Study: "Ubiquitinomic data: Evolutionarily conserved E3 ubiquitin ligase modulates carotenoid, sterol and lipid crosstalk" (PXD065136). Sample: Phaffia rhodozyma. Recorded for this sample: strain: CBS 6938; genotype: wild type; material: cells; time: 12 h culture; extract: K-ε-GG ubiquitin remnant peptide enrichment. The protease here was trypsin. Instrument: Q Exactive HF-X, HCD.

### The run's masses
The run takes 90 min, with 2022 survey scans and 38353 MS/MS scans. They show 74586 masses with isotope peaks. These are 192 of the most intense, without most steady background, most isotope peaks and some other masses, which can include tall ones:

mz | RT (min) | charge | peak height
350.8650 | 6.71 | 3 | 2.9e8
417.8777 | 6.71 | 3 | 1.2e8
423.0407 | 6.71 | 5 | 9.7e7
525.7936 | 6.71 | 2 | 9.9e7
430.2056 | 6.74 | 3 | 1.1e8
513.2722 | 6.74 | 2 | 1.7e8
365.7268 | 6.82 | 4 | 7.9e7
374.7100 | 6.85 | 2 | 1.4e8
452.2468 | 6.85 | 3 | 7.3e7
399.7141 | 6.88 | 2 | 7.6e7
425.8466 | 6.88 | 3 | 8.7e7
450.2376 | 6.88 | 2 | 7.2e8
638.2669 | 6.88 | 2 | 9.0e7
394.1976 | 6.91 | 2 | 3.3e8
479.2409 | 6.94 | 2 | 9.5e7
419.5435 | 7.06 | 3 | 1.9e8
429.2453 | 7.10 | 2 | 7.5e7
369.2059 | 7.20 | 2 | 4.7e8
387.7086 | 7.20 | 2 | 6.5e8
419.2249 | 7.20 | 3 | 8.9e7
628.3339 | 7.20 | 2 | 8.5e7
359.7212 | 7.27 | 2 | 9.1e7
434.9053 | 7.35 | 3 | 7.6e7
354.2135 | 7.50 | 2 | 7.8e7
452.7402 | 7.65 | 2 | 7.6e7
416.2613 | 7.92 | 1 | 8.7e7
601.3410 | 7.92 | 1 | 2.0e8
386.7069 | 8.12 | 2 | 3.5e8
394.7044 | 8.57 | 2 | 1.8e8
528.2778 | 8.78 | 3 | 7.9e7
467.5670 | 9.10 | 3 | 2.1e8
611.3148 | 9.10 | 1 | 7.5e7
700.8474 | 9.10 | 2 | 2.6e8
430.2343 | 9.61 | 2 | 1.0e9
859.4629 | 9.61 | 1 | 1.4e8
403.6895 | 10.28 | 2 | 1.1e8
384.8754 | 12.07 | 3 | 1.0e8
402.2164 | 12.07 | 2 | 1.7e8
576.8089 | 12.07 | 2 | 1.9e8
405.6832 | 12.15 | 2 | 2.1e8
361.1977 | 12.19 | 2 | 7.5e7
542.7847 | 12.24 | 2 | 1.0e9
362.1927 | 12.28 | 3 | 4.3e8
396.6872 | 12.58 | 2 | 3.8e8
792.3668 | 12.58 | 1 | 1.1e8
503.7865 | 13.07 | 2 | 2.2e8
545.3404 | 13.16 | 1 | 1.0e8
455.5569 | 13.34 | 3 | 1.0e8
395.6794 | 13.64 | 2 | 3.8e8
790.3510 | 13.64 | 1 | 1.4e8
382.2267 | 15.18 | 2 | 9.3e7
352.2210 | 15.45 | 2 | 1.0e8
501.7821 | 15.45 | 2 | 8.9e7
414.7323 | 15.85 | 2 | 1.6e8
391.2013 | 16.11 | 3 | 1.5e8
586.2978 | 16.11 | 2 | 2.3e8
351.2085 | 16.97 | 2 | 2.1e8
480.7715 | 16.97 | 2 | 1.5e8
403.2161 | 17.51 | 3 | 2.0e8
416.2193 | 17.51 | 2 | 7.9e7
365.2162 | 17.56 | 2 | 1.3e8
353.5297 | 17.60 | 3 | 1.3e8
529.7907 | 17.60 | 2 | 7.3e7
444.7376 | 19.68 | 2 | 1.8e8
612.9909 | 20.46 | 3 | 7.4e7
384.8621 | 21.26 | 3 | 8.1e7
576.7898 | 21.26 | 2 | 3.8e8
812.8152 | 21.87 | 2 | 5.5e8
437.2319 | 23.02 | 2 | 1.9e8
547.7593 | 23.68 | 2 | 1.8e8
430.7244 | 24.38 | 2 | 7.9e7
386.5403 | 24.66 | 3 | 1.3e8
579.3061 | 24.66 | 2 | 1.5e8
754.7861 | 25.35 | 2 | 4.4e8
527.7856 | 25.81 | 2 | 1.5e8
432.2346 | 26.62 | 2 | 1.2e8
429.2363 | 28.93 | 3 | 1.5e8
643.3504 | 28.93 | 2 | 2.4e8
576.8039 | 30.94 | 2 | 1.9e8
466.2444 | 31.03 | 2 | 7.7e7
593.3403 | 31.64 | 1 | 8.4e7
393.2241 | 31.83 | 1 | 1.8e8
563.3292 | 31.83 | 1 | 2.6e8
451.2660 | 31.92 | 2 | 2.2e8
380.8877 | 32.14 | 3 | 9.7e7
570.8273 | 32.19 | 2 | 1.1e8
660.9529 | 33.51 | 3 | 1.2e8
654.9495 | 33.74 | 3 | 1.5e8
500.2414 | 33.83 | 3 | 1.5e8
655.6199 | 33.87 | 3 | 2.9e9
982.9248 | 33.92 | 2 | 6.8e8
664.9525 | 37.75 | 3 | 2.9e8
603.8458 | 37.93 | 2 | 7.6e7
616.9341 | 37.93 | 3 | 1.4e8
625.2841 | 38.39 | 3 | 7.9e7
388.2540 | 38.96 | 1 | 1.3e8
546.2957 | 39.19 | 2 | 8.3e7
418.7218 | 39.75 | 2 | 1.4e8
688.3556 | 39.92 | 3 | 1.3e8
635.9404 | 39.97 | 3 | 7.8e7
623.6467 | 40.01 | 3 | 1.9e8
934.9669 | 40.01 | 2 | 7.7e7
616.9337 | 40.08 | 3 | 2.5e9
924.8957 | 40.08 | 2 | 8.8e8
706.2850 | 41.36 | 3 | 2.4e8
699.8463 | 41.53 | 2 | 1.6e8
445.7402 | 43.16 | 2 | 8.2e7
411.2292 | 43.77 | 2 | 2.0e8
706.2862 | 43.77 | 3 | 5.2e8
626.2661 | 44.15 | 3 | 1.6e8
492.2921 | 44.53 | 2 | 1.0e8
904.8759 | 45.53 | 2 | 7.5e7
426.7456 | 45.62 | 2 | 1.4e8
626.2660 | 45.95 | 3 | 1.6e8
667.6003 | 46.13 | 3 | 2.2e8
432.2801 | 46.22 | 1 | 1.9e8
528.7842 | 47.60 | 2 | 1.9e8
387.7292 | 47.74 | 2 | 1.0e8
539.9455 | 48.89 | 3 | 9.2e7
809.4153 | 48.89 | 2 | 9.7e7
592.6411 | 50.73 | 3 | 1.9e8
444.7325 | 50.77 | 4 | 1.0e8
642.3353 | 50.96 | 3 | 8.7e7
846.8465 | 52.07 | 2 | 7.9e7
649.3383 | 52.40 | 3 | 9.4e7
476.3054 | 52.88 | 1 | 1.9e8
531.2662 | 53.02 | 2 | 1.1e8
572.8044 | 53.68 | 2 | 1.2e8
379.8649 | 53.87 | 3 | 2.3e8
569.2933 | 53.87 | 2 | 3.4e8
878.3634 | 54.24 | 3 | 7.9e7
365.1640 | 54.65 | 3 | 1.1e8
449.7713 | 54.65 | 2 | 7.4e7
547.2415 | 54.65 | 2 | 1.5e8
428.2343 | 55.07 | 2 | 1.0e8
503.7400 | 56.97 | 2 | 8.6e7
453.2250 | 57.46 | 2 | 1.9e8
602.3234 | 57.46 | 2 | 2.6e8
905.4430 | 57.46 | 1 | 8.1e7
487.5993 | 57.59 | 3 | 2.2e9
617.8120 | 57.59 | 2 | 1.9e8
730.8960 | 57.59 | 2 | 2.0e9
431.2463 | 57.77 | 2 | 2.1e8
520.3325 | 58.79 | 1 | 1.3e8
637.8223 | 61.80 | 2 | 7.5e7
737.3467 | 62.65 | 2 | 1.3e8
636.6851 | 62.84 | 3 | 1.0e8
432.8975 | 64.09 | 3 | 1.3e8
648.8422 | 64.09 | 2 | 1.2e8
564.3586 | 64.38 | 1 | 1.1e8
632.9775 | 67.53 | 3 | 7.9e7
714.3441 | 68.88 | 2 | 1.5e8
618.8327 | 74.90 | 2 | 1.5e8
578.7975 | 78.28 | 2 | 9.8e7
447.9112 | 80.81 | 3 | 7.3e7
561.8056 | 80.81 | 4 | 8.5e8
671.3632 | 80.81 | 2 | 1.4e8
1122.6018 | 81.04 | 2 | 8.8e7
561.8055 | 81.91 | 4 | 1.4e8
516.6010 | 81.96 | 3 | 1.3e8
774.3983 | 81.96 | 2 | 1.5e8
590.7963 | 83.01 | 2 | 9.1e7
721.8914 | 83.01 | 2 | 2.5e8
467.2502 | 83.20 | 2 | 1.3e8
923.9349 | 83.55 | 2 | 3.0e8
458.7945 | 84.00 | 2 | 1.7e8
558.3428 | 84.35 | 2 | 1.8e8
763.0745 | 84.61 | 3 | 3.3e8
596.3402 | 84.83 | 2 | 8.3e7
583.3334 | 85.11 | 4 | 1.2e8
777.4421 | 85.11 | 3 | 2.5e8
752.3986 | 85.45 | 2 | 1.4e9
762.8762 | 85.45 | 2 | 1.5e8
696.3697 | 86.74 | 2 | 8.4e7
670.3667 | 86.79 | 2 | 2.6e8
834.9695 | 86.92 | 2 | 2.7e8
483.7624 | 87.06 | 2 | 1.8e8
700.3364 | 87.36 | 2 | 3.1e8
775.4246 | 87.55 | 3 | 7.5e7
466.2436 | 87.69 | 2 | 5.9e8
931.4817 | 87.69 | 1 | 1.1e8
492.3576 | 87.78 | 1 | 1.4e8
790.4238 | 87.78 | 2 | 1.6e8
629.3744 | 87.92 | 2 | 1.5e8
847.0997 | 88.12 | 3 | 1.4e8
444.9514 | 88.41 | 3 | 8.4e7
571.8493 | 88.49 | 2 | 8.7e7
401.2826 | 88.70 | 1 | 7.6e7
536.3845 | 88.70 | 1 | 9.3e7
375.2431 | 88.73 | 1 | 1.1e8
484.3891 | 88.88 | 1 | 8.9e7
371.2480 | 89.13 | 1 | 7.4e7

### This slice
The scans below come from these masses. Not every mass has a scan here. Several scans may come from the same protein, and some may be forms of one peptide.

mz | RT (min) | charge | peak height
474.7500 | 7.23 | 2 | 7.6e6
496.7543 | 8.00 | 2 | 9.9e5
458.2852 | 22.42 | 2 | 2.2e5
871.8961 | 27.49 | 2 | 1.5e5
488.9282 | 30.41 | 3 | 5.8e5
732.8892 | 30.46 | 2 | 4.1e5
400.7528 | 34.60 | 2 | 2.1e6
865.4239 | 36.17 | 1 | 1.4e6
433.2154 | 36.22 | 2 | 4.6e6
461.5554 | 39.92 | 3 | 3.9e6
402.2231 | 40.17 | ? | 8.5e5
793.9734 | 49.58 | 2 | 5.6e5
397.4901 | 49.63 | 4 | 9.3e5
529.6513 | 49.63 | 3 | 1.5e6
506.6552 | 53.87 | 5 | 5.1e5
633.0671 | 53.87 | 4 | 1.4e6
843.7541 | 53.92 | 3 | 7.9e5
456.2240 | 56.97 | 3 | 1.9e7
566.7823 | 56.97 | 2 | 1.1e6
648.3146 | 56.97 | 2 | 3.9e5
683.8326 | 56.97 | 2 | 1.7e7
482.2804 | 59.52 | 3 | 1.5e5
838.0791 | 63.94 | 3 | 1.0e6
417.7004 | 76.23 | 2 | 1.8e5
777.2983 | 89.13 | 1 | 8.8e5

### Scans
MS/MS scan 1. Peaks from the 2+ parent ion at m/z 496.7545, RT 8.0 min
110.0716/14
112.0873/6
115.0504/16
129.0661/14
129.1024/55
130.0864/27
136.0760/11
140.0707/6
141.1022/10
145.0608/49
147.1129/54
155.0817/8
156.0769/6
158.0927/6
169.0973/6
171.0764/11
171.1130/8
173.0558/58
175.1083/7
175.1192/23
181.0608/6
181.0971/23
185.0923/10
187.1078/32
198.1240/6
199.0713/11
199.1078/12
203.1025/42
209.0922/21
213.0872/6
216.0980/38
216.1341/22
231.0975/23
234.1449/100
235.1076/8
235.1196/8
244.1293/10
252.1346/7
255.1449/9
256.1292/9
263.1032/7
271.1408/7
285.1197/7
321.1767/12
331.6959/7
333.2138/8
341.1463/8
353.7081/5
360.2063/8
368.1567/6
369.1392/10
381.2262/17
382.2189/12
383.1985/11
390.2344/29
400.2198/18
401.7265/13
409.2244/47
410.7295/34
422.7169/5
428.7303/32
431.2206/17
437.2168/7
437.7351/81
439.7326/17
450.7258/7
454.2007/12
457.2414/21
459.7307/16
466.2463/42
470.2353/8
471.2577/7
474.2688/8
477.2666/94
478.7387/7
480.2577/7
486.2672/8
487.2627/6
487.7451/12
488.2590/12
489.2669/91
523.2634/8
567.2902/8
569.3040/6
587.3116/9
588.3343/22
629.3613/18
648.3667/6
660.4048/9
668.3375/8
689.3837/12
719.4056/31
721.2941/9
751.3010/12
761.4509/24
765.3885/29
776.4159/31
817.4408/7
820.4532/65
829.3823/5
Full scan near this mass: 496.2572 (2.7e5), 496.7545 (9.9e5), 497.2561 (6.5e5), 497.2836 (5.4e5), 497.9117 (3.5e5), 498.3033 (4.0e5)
Labelled peaks: no ion series assigned
Possible peptides: no peptide assigned

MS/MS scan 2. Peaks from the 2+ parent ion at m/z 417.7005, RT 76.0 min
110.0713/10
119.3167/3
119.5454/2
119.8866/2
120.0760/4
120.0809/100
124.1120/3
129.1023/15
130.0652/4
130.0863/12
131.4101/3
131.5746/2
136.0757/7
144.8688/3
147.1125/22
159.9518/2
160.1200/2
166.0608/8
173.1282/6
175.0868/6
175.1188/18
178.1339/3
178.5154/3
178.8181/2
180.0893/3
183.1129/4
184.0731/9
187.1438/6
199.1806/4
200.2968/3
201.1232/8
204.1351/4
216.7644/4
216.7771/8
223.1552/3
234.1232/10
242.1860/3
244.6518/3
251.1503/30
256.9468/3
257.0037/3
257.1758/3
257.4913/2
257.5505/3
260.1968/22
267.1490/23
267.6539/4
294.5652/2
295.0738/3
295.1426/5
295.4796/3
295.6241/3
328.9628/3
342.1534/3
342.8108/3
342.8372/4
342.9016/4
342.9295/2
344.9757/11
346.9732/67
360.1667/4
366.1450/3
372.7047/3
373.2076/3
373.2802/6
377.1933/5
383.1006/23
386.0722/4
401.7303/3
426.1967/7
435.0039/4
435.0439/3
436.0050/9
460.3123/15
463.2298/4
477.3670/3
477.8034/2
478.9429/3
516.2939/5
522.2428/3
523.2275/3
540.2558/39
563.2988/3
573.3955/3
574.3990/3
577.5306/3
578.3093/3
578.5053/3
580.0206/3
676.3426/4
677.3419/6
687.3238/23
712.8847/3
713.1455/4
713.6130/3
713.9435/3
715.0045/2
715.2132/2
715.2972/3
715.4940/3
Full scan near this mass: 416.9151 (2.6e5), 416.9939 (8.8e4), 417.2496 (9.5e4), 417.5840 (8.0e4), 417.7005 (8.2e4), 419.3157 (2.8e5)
Labelled peaks: no ion series assigned
Possible peptides: unidentified

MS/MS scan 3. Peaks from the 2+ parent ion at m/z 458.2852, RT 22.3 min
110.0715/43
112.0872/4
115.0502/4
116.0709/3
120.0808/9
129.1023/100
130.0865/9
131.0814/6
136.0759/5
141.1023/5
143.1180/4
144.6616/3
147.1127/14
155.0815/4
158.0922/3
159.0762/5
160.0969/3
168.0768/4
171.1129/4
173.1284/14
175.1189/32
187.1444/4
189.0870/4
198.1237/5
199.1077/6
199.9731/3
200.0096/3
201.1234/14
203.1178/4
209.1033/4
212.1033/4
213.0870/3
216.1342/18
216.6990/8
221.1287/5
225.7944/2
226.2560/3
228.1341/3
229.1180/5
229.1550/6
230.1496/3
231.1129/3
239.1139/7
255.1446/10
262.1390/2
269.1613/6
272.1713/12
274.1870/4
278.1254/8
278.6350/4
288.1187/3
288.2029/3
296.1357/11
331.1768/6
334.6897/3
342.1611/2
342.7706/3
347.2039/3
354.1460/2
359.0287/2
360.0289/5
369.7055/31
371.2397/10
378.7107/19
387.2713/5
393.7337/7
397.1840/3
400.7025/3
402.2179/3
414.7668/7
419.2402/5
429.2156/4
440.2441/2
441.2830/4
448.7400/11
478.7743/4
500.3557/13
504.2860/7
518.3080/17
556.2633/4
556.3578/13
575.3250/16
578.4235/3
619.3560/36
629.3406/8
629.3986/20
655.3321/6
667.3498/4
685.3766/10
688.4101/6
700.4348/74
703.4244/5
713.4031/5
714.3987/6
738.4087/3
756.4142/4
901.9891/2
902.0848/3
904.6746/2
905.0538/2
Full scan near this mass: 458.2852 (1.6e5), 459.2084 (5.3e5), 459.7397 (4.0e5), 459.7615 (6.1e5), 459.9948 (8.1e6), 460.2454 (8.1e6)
Labelled peaks: 175.1189 = y(1), 274.1870 = y(2), 387.2713 = y(3), 500.3557 = y(4), 629.3986 = y(5), 700.4348 = y(6), 414.7668 = y(7)++, 216.1342 = b(2), 158.0922 = y(1)-NH3, 198.1237 = b(2)-H2O, 199.1077 = b(2)-NH3, 269.1613 = b(3)-H2O, 112.0872 = R-NH3 immonium
Possible peptides:
1) SKAEILVR (prob. 0.99)

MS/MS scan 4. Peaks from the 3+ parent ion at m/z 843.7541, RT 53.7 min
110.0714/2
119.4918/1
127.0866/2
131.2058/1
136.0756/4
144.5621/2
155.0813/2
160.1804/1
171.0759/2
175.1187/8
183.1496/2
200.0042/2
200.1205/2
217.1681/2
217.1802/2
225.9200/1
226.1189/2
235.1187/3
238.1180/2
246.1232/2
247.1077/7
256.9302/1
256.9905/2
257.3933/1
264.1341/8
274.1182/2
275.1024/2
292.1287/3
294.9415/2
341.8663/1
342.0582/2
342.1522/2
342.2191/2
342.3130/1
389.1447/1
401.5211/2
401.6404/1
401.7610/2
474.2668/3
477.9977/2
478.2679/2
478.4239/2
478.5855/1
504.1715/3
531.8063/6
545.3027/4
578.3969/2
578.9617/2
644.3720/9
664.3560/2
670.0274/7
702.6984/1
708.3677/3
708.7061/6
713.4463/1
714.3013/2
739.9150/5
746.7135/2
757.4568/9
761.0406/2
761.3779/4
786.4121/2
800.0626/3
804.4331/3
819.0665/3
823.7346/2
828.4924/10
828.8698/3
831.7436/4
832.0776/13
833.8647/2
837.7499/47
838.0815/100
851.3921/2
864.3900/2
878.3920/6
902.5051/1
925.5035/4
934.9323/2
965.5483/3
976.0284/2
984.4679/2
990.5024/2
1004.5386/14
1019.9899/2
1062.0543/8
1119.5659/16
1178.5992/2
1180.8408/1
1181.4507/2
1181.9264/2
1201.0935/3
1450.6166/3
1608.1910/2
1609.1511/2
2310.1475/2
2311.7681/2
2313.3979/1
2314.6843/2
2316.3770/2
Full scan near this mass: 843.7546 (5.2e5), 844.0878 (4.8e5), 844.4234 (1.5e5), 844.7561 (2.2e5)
Labelled peaks: 175.1187 = y(1), 474.2668 = y(4), 545.3027 = y(5), 644.3720 = y(6), 757.4568 = y(7), 828.4924 = y(8), 965.5483 = y(9), 531.8063 = y(10)++, 739.9150 = y(13)++, 804.4331 = y(14)++, 925.5035 = y(15)++, 976.0284 = y(16)++, 1004.5386 = y(17)++, 1062.0543 = y(18)++, 708.3677 = y(18)+++, 1119.5659 = y(19)++, 746.7135 = y(19)+++, 1201.0935 = y(20)++, 292.1287 = b(2), 200.1205 = y(3)-H2O++, 274.1182 = b(2)-H2O, 275.1024 = b(2)-NH3, 389.1447 = b(3)-H2O, 504.1715 = b(4)-H2O, 1450.6166 = b(11)-NH3, 878.3920 = b(14)-NH3++, 934.9323 = b(15)-NH3++, 984.4679 = b(16)-NH3++, 1019.9899 = b(17)-NH3++, 264.1341 = a(2), 837.7499 = parent-H2O+++, 838.0815 = parent-NH3+++, 235.1187 = int. PH, 110.0714 = H immonium, 136.0756 = Y immonium, 708.7061 = y(18)+++ 13C
Possible peptides:
1) QYDDGTK[GG]ERPYPHAIVAGIER (prob. 0.99)

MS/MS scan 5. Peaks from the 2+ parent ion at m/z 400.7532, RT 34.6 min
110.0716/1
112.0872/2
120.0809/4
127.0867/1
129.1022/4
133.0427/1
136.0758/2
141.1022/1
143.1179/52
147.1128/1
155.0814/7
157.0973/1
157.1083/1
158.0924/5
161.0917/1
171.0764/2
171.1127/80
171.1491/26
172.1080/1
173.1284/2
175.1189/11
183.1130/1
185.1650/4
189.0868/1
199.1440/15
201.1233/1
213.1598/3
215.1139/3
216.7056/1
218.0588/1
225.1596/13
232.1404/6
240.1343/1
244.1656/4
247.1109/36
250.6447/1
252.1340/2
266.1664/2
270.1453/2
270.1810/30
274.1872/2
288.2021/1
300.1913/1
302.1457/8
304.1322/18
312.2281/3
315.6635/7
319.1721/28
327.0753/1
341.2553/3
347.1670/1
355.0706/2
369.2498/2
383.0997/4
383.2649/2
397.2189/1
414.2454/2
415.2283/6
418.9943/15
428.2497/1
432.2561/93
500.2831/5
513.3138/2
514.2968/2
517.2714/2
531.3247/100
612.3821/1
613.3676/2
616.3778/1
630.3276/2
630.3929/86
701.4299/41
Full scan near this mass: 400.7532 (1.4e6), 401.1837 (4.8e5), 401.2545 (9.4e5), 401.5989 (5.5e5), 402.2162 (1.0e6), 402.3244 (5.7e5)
Labelled peaks: 175.1189 = y(1), 232.1404 = y(2), 319.1721 = y(3), 432.2561 = y(4), 531.3247 = y(5), 266.1664 = y(5)++, 630.3929 = y(6), 701.4299 = y(7), 171.1127 = b(2), 270.1810 = b(3), 369.2498 = b(4), 157.1083 = y(1)-H2O, 158.0924 = y(1)-NH3, 215.1139 = y(2)-NH3, 302.1457 = y(3)-NH3, 414.2454 = y(4)-H2O, 415.2283 = y(4)-NH3, 513.3138 = y(5)-H2O, 514.2968 = y(5)-NH3, 612.3821 = y(6)-H2O, 613.3676 = y(6)-NH3, 143.1179 = a(2), 341.2553 = a(4), 171.1491 = int. VV-CO, 173.1284 = int. LS-CO, 183.1130 = int. LS-H2O, 185.1650 = int. VL-CO, 199.1440 = int. VV, 201.1233 = int. LS, 213.1598 = int. VL, 300.1913 = int. VLS, 312.2281 = int. VVL, 383.2649 = int. AVVL, 112.0872 = R-NH3 immonium
Possible peptides:
1) VAVVLSGR (prob. 0.99)

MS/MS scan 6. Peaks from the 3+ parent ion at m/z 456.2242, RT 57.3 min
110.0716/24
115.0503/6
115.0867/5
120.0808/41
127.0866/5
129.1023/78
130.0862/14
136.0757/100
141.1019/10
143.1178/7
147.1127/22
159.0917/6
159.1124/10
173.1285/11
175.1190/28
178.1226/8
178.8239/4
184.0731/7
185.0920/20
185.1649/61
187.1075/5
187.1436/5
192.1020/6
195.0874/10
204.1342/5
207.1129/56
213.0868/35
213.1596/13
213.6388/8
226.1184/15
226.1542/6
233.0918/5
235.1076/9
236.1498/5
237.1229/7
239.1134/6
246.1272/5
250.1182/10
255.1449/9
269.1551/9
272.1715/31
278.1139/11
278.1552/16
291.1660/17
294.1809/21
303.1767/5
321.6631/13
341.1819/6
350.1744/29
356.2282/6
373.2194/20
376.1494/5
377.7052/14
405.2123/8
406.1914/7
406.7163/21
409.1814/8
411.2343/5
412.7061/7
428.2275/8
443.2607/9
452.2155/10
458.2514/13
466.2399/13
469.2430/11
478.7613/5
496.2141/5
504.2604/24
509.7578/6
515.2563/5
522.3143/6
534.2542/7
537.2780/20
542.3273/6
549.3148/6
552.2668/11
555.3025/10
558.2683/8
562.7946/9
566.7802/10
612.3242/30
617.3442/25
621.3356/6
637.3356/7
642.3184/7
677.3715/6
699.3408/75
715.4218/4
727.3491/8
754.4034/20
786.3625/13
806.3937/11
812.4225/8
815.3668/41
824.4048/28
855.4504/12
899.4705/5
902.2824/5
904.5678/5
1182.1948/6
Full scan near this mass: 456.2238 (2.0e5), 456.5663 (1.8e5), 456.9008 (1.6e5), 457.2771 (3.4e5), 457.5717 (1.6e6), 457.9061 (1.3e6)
Labelled peaks: 175.1190 = y(1), 373.2194 = y(3), 504.2604 = y(4), 617.3442 = y(5), 754.4034 = y(6), 377.7052 = y(6)++, 855.4504 = y(7), 428.2275 = y(7)++, 509.7578 = y(8)++, 566.7802 = y(9)++, 235.1076 = b(2), 558.2683 = y(9)-NH3++, 207.1129 = a(2), 110.0716 = H immonium, 136.0757 = Y immonium
Possible peptides:
1) AYNYTHLMPTR (prob. 0.90)
2) AYNYTHLMTPR (prob. 0.05)

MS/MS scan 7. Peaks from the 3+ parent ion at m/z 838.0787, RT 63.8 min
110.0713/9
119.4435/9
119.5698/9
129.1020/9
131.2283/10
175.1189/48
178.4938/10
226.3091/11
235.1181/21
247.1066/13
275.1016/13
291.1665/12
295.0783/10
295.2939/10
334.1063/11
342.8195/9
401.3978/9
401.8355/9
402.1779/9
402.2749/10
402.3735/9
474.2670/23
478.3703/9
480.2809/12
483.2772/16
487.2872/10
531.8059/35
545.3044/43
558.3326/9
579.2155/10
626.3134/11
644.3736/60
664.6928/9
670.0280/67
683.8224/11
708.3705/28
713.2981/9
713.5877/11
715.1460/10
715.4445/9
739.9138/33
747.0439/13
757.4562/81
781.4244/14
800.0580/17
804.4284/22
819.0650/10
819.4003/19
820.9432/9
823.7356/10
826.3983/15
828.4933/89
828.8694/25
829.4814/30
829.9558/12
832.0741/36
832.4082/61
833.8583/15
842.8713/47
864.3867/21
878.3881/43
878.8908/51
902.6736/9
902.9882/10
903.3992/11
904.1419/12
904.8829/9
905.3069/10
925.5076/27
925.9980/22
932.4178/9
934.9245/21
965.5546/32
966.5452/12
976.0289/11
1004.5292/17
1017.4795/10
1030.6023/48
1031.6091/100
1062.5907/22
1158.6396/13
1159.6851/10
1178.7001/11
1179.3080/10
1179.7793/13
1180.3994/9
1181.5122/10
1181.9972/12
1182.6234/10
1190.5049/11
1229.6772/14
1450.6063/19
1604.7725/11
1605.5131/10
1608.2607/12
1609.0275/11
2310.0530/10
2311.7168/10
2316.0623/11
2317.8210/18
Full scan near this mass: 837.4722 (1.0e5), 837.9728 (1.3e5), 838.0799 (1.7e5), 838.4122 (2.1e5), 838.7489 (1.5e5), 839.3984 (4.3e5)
Against scan 4, the neutral mass is about 17.03 Da lighter. The peaks in common include scan 4's y(8), y(9), y(10)++, y(13)++, y(14)++, y(15)++, y(16)++ and y(18)+++. Shifted by that mass: scan 4's b(2) to 275.1016.
Labelled peaks: 175.1189 = y(1), 474.2670 = y(4), 545.3044 = y(5), 644.3736 = y(6), 757.4562 = y(7), 828.4933 = y(8), 965.5546 = y(9), 483.2772 = y(9)++, 531.8059 = y(10)++, 739.9138 = y(13)++, 804.4284 = y(14)++, 925.5076 = y(15)++, 976.0289 = y(16)++, 708.3705 = y(18)+++, 275.1016 = b(2), 1190.5049 = b(9), 842.8713 = b(13)++, 878.3881 = b(14)++, 934.9245 = b(15)++, 833.8583 = b(13)-H2O++, 247.1066 = a(2), 832.0741 = parent-H2O+++, 832.4082 = parent-NH3+++, 235.1181 = int. PH, 110.0713 = H immonium, 878.8908 = b(14)++ 13C
Possible peptides:
1) [Gln->pyro-Glu]-QYDDGTK[GG]ERPYPHAIVAGIER (prob. 0.99)

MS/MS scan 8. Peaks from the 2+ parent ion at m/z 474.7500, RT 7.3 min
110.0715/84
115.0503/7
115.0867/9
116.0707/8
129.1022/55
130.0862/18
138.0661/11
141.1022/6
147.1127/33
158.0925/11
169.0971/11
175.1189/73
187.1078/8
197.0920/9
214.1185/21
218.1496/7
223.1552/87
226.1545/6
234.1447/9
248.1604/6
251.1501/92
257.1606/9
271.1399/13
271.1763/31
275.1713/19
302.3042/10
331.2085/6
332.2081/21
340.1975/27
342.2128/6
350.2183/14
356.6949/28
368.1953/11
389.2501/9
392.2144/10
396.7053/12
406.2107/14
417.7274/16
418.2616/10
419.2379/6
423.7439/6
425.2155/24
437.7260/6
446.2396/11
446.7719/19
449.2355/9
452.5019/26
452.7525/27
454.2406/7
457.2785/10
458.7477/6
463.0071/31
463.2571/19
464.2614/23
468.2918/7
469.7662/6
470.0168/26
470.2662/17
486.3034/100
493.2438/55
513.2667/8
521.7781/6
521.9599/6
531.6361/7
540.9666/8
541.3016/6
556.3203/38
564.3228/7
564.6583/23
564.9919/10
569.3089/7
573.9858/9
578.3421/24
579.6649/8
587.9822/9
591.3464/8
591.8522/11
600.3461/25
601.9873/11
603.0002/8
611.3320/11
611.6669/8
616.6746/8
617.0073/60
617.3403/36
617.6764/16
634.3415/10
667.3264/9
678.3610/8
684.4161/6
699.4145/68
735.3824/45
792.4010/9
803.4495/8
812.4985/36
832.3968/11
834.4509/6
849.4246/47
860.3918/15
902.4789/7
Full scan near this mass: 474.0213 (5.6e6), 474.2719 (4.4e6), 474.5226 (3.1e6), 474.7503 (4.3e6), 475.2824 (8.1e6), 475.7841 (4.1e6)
Labelled peaks: 147.1127 = y(1), 218.1496 = y(2), 275.1713 = y(3), 406.2107 = y(4), 493.2438 = y(5), 735.3824 = y(6), 368.1953 = y(6)++, 849.4246 = y(7), 425.2155 = y(7)++, 214.1185 = b(2), 129.1022 = y(1)-H2O, 130.0862 = y(1)-NH3, 257.1606 = y(3)-H2O, 832.3968 = y(7)-NH3, 197.0920 = b(2)-NH3
Possible peptides:
1) VNK[GG]SMGAK (prob. 0.99)

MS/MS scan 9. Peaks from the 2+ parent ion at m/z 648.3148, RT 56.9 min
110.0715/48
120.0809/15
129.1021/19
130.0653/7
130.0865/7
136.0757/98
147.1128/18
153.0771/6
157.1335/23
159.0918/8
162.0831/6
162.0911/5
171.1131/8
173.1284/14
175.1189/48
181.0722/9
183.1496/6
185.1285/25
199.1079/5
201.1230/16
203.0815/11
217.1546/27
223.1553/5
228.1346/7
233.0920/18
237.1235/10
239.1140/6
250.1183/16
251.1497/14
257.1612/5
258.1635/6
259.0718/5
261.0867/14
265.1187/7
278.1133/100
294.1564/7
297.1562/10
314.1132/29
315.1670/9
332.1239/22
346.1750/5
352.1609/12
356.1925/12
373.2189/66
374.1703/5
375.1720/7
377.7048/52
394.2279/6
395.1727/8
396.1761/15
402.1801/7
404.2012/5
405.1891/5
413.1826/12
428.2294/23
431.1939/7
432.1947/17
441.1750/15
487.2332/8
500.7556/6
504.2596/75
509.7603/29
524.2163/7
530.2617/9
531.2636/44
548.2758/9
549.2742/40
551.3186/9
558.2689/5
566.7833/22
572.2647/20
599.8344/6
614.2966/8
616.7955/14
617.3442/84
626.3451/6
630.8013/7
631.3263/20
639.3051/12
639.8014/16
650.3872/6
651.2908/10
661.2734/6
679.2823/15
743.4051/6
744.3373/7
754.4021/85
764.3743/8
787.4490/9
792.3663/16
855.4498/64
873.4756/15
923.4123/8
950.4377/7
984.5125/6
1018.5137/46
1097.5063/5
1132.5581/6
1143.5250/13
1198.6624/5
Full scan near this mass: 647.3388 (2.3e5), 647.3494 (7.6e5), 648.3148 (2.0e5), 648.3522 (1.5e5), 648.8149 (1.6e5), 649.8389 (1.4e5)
Relative to scan 6, this peptide measures about 71.04 Da lighter. The two peak together, so the shorter may have broken off the longer in the ion source. Recurring here: that scan's y(4), y(5), y(6), y(6)++, y(7), y(7)++, y(8)++ and y(9)++.
Labelled peaks: 175.1189 = y(1), 373.2189 = y(3), 504.2596 = y(4), 617.3442 = y(5), 754.4021 = y(6), 377.7048 = y(6)++, 855.4498 = y(7), 428.2294 = y(7)++, 1018.5137 = y(8), 509.7603 = y(8)++, 1132.5581 = y(9), 566.7833 = y(9)++, 278.1133 = b(2), 441.1750 = b(3), 679.2823 = b(5), 792.3663 = b(6), 923.4123 = b(7), 356.1925 = y(3)-NH3, 487.2332 = y(4)-NH3, 500.7556 = y(8)-H2O++, 558.2689 = y(9)-NH3++, 261.0867 = b(2)-NH3, 524.2163 = b(4)-H2O, 661.2734 = b(5)-H2O, 250.1183 = a(2), 413.1826 = a(3), 651.2908 = a(5), 764.3743 = a(6), 639.3051 = parent-H2O++, 639.8014 = parent-NH3++, 171.1131 = int. PT-CO, 199.1079 = int. PT, 223.1553 = int. HL-CO, 237.1235 = int. YT-CO, 239.1140 = int. TH, 251.1497 = int. HL, 265.1187 = int. YT, 402.1801 = int. YTH, 110.0715 = H immonium, 136.0757 = Y immonium
Possible peptides:
1) YNYTHLMPTR (prob. 0.99)

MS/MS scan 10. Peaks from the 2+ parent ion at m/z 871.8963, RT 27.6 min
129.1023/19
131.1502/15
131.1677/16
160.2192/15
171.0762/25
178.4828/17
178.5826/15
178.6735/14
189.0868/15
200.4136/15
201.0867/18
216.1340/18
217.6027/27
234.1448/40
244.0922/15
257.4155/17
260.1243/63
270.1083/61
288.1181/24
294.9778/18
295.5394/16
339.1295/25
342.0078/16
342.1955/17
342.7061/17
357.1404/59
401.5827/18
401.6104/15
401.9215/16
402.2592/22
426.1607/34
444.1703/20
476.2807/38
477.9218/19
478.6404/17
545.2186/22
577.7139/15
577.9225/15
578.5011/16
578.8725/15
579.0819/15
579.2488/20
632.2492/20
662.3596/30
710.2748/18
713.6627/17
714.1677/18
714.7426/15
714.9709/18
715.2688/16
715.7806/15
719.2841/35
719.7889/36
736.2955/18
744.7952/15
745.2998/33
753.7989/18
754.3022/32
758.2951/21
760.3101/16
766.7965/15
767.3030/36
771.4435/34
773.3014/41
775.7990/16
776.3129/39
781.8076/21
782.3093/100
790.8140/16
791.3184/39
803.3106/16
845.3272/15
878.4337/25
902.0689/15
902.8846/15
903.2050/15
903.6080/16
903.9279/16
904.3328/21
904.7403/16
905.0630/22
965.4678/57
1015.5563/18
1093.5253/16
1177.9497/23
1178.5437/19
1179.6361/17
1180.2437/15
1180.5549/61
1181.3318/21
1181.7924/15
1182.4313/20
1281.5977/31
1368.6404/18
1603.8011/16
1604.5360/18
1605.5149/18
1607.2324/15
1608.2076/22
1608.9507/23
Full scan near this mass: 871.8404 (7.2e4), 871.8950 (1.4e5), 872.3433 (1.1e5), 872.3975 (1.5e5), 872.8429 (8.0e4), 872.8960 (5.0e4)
Labelled peaks: 234.1448 = y(2), 476.2807 = y(3), 662.3596 = y(4), 878.4337 = y(6), 965.4678 = y(7), 1093.5253 = y(8), 1180.5549 = y(9), 1281.5977 = y(10), 1368.6404 = y(11), 201.0867 = b(2), 288.1181 = b(3), 129.1023 = y(1)-H2O, 216.1340 = y(2)-H2O, 270.1083 = b(3)-H2O, 357.1404 = b(4)-H2O, 444.1703 = b(5)-H2O, 545.2186 = b(6)-H2O, 632.2492 = b(7)-H2O, 760.3101 = b(8)-H2O, 260.1243 = a(3)
Possible peptides:
1) [Acetyl]-ASSSSTSQSSEWK[GG]SK (prob. 0.99)

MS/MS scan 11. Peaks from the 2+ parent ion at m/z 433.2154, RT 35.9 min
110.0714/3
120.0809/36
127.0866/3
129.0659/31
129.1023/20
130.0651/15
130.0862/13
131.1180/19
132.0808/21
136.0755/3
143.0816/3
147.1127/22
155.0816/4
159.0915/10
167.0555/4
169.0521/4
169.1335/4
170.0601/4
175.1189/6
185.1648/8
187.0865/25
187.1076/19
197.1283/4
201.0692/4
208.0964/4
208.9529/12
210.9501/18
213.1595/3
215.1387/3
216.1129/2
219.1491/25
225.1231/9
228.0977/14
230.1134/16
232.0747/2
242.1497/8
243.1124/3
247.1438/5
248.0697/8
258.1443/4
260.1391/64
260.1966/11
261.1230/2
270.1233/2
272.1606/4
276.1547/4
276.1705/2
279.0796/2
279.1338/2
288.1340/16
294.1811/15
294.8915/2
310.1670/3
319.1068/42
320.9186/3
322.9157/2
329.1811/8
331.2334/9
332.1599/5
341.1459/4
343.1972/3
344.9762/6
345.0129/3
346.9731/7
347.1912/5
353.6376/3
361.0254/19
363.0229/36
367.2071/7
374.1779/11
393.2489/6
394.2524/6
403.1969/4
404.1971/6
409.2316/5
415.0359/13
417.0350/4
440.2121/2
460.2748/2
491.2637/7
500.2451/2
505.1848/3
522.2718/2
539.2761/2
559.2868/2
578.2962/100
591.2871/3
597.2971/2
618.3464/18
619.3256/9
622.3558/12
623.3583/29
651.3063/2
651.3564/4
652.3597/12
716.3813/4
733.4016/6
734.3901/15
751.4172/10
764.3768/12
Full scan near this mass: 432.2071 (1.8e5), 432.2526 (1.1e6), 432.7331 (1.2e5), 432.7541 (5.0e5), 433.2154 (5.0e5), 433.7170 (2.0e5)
Labelled peaks: 147.1127 = y(1), 260.1966 = y(2), 331.2334 = y(3), 491.2637 = y(4), 578.2962 = y(5), 764.3768 = y(6), 288.1340 = b(2), 129.1023 = y(1)-H2O, 130.0862 = y(1)-NH3, 374.1779 = y(6)-NH3++, 270.1233 = b(2)-H2O, 260.1391 = a(2), 319.1068 = int. SC[Carbamidomethyl]A, 505.1848 = int. WSC[Carbamidomethyl]A, 159.0915 = W immonium
Possible peptides:
1) TWSC[Carbamidomethyl]AIK (prob. 0.99)

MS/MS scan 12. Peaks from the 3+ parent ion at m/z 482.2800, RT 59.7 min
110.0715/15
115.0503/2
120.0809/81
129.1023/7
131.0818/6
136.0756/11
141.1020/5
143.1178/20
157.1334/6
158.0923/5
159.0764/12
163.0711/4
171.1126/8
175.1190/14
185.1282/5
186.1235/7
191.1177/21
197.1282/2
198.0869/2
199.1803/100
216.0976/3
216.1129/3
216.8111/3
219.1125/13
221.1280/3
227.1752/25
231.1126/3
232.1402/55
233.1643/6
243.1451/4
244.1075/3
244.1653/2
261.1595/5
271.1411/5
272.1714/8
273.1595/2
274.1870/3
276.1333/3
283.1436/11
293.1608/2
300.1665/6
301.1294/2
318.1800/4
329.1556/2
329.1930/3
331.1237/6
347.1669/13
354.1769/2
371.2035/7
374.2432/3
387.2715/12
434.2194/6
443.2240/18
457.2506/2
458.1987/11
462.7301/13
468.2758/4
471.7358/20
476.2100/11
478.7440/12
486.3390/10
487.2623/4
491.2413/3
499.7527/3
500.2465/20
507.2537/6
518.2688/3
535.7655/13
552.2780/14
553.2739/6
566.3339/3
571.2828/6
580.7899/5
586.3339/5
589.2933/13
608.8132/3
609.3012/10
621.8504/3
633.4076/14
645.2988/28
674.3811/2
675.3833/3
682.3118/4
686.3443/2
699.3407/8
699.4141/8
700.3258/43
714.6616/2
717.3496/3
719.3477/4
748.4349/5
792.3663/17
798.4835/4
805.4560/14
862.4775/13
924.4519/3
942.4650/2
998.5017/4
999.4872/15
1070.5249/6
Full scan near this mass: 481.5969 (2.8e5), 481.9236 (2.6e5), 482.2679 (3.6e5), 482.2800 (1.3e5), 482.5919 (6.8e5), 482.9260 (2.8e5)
Labelled peaks: 175.1190 = y(1), 232.1402 = y(2), 329.1930 = y(3), 487.2623 = y(5), 586.3339 = y(6), 699.4141 = y(7), 798.4835 = y(8), 468.2758 = y(9)++, 566.3339 = y(11)++, 185.1282 = b(2), 158.0923 = y(1)-NH3, 621.8504 = y(12)-H2O++, 157.1334 = a(2), 110.0715 = H immonium
Possible peptides:
1) LAEPVHVLVGTPGR (prob. 0.90)
Likely interfering peptide: TGGDFVLVR (2+, m/z 482.27): 159.0764 = b(2), 216.0976 = b(3), 274.1870 = y(2), 331.1237 = b(4), 387.2715 = y(3), 486.3390 = y(4), 633.4076 = y(5), 748.4349 = y(6), 805.4560 = y(7), 862.4775 = y(8)

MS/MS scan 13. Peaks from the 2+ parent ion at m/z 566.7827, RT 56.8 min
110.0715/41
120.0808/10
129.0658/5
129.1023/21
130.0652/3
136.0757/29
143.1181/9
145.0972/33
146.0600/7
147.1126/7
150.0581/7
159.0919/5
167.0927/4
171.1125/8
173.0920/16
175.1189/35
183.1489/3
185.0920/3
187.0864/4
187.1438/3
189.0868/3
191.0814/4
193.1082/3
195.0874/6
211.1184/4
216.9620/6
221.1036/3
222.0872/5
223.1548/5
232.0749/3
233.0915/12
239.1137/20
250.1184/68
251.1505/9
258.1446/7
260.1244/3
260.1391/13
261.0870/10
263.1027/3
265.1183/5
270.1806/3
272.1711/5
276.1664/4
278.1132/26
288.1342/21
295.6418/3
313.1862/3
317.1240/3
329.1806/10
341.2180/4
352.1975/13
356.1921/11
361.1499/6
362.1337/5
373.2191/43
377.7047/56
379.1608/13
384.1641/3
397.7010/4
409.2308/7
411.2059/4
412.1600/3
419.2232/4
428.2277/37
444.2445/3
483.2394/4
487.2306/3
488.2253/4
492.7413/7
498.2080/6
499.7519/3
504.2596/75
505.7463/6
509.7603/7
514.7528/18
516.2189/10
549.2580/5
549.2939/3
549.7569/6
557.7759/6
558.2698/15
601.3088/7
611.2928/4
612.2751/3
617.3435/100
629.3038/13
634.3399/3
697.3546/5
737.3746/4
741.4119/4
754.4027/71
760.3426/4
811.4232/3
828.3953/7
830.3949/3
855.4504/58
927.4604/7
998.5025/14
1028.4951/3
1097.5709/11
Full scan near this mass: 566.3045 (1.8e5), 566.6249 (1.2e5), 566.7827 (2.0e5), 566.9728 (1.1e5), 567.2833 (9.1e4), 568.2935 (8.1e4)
Compared with scan 9, this peptide measures about 163.06 Da lighter. The two peak together, so the shorter may have broken off the longer in the ion source. The peaks in common include scan 9's y(3), y(4), y(5), y(6), y(6)++, y(7), y(7)++ and y(8)++. Shifted by that mass: that scan's b(3) to 278.1132 (b(2) here), b(5) to 516.2189 (b(4) here), b(6) to 629.3038 (b(5) here), b(7) to 760.3426 (b(6) here).
Labelled peaks: 175.1189 = y(1), 276.1664 = y(2), 373.2191 = y(3), 504.2596 = y(4), 617.3435 = y(5), 754.4027 = y(6), 377.7047 = y(6)++, 855.4504 = y(7), 428.2277 = y(7)++, 509.7603 = y(8)++, 278.1132 = b(2), 379.1608 = b(3), 516.2189 = b(4), 629.3038 = b(5), 760.3426 = b(6), 356.1921 = y(3)-NH3, 487.2306 = y(4)-NH3, 737.3746 = y(6)-NH3, 419.2232 = y(7)-H2O++, 261.0870 = b(2)-NH3, 361.1499 = b(3)-H2O, 362.1337 = b(3)-NH3, 498.2080 = b(4)-H2O, 611.2928 = b(5)-H2O, 612.2751 = b(5)-NH3, 250.1184 = a(2), 488.2253 = a(4), 601.3088 = a(5), 557.7759 = parent-H2O++, 558.2698 = parent-NH3++, 211.1184 = int. TH-CO, 221.1036 = int. TH-H2O, 223.1548 = int. HL-CO, 239.1137 = int. TH, 251.1505 = int. HL, 265.1183 = int. YT, 352.1975 = int. THL, 483.2394 = int. THLM, 110.0715 = H immonium, 136.0757 = Y immonium
Possible peptides:
1) NYTHLMPTR (prob. 0.99)

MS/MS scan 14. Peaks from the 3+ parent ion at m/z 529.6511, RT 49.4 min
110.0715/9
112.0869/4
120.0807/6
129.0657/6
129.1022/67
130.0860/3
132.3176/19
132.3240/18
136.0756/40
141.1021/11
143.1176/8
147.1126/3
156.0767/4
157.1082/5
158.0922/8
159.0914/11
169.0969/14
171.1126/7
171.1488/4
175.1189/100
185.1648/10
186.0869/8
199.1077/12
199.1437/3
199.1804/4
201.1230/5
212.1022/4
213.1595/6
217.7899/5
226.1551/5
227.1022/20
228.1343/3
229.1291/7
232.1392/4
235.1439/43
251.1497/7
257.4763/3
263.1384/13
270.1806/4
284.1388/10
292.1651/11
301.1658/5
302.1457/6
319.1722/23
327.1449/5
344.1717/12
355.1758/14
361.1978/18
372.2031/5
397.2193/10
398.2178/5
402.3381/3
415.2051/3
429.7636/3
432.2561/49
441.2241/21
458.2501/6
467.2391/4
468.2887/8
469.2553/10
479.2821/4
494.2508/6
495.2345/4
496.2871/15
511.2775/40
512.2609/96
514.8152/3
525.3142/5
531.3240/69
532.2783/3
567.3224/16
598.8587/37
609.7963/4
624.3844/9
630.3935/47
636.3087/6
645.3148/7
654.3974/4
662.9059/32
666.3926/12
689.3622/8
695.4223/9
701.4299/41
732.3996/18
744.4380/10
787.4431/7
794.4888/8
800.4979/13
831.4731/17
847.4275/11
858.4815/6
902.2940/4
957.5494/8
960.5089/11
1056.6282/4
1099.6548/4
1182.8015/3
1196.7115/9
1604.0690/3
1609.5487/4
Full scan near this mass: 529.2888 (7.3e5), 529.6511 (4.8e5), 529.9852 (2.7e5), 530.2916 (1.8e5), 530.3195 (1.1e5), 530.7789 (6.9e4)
Against scan 5, this peptide measures about 786.44 Da heavier. The peaks in common include that scan's y(1), y(2), y(3), y(4), y(5), y(6) and y(7). Shifted by that mass: scan 5's b(2) to 957.5494 (b(8) here), b(3) to 1056.6282 (b(9) here).
Labelled peaks: 175.1189 = y(1), 232.1392 = y(2), 319.1722 = y(3), 432.2561 = y(4), 531.3240 = y(5), 630.3935 = y(6), 701.4299 = y(7), 800.4979 = y(8), 1099.6548 = y(10), 1196.7115 = y(11), 598.8587 = y(11)++, 662.9059 = y(12)++, 744.4380 = y(13)++, 263.1384 = b(2), 787.4431 = b(6), 957.5494 = b(8), 479.2821 = b(8)++, 1056.6282 = b(9), 157.1082 = y(1)-H2O, 158.0922 = y(1)-NH3, 302.1457 = y(3)-NH3, 654.3974 = y(12)-NH3++, 235.1439 = a(2), 143.1176 = int. VA-CO, 171.1126 = int. VA, 171.1488 = int. VV-CO, 185.1648 = int. VL-CO, 199.1437 = int. VV, 201.1230 = int. LS, 213.1595 = int. VL, 226.1551 = int. KP, 270.1806 = int. VAV, 292.1651 = int. YK, 397.2193 = int. PGK[GG], 496.2871 = int. PGK[GG]V, 525.3142 = int. KPGK[GG], 567.3224 = int. PGK[GG]VA, 666.3926 = int. PGK[GG]VAV, 112.0869 = R-NH3 immonium, 136.0756 = Y immonium
Possible peptides:
1) VYKPGK[GG]VAVVLSGR (prob. 0.99)

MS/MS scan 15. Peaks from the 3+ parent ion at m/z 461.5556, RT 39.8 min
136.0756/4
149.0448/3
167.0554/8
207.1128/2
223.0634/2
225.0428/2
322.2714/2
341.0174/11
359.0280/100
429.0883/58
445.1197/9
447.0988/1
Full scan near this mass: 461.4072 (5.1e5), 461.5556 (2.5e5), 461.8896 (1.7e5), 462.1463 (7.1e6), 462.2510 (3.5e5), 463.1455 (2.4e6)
Labelled peaks: 207.1128 = a(2), 136.0756 = Y immonium
Possible peptides:
1) AYNYTHLM[Oxidation]PTR (prob. 0.60)

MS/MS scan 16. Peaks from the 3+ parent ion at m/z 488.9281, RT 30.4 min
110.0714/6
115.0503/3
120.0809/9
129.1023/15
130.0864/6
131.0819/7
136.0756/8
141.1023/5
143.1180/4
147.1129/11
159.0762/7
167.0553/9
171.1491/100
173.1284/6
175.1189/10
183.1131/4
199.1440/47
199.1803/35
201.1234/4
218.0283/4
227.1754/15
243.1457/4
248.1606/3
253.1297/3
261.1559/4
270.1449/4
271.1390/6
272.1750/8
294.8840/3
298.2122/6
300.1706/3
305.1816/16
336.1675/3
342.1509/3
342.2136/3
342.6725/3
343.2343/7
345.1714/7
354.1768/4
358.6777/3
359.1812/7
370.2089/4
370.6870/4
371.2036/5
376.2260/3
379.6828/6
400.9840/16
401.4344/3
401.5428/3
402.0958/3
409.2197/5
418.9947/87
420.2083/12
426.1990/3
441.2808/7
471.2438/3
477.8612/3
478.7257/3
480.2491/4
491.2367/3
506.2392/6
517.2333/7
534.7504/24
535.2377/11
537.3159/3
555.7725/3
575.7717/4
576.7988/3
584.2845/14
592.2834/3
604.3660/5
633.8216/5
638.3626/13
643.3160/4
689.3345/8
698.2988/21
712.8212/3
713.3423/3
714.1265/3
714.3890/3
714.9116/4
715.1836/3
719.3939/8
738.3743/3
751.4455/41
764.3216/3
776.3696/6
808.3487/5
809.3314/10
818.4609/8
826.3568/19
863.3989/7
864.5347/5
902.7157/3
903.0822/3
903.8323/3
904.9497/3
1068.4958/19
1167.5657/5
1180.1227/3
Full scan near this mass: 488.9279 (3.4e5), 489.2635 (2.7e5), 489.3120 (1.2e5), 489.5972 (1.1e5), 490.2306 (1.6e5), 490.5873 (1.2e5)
Labelled peaks: 147.1129 = y(1), 248.1606 = y(2), 305.1816 = y(3), 420.2083 = y(4), 535.2377 = y(5), 698.2988 = y(6), 826.3568 = y(7), 1068.4958 = y(8), 534.7504 = y(8)++, 1167.5657 = y(9), 584.2845 = y(9)++, 633.8216 = y(10)++, 199.1440 = b(2), 298.2122 = b(3), 129.1023 = y(1)-H2O, 130.0864 = y(1)-NH3, 808.3487 = y(7)-H2O, 809.3314 = y(7)-NH3, 575.7717 = y(9)-NH3++, 171.1491 = a(2), 441.2808 = int. VVK[GG], 136.0756 = Y immonium
Possible peptides:
1) VVVVK[GG]QYDDGTK (prob. 0.99)

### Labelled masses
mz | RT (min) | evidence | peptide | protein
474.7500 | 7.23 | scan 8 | VNK[GG]SMGAK | 60S ribosomal protein L27 (A0A0F7SI52)
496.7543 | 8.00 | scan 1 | not assigned | -
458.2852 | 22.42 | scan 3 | SKAEILVR | Signal recognition particle subunit SRP14 (A0A0F7SVL0)
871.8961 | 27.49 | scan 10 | [Acetyl]-ASSSSTSQSSEWK[GG]SK | RNA helicase (A0A0F7SJU7)
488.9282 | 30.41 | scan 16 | VVVVK[GG]QYDDGTK | 60S ribosomal protein L27 (A0A0F7SI52)
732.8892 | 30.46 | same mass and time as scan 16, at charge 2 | VVVVK[GG]QYDDGTK | 60S ribosomal protein L27 (A0A0F7SI52)
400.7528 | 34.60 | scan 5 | VAVVLSGR | 60S ribosomal protein L27 (A0A0F7SI52)
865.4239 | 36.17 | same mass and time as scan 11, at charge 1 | TWSC[Carbamidomethyl]AIK | Signal recognition particle subunit SRP14 (A0A0F7SVL0)
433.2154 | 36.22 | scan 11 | TWSC[Carbamidomethyl]AIK | Signal recognition particle subunit SRP14 (A0A0F7SVL0)
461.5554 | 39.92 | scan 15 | AYNYTHLM[Oxidation]PTR (uncertain) | 60S ribosomal protein L27 (A0A0F7SI52), if the peptide is right
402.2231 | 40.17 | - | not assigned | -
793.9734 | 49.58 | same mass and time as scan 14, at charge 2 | VYKPGK[GG]VAVVLSGR | 60S ribosomal protein L27 (A0A0F7SI52)
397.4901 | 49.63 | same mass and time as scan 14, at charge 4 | VYKPGK[GG]VAVVLSGR | 60S ribosomal protein L27 (A0A0F7SI52)
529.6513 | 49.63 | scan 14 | VYKPGK[GG]VAVVLSGR | 60S ribosomal protein L27 (A0A0F7SI52)
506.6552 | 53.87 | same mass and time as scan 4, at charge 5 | QYDDGTK[GG]ERPYPHAIVAGIER | 60S ribosomal protein L27 (A0A0F7SI52)
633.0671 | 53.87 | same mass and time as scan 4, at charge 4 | QYDDGTK[GG]ERPYPHAIVAGIER | 60S ribosomal protein L27 (A0A0F7SI52)
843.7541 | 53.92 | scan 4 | QYDDGTK[GG]ERPYPHAIVAGIER | 60S ribosomal protein L27 (A0A0F7SI52)
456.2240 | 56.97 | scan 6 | AYNYTHLMPTR | 60S ribosomal protein L27 (A0A0F7SI52)
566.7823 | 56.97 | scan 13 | NYTHLMPTR | 60S ribosomal protein L27 (A0A0F7SI52)
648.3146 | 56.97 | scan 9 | YNYTHLMPTR | 60S ribosomal protein L27 (A0A0F7SI52)
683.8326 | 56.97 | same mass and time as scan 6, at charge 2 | AYNYTHLMPTR | 60S ribosomal protein L27 (A0A0F7SI52)
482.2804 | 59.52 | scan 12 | LAEPVHVLVGTPGR | RNA helicase (A0A0F7SJU7)
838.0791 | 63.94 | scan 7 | [Gln->pyro-Glu]-QYDDGTK[GG]ERPYPHAIVAGIER | 60S ribosomal protein L27 (A0A0F7SI52)
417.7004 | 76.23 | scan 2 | not assigned | -
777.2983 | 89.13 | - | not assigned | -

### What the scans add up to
- Scans 3 and 11: 2 peptides of Signal recognition particle subunit SRP14 (A0A0F7SVL0, Phaffia rhodozyma). These scans cover residues 54-60 and 106-113 of its 182 residues.
- Scans 4, 5, 6, 7, 8, 9, 13, 14 and 16: 8 peptides of 60S ribosomal protein L27 (A0A0F7SI52, Phaffia rhodozyma). These scans cover residues 4-17, 23-48, 53-60 and 74-84 of its 136 residues. Scan 15 may belong here too.
- Scans 10 and 12: 2 peptides of RNA helicase (A0A0F7SJU7, Phaffia rhodozyma). These scans cover residues 2-16 and 152-165 of its 442 residues.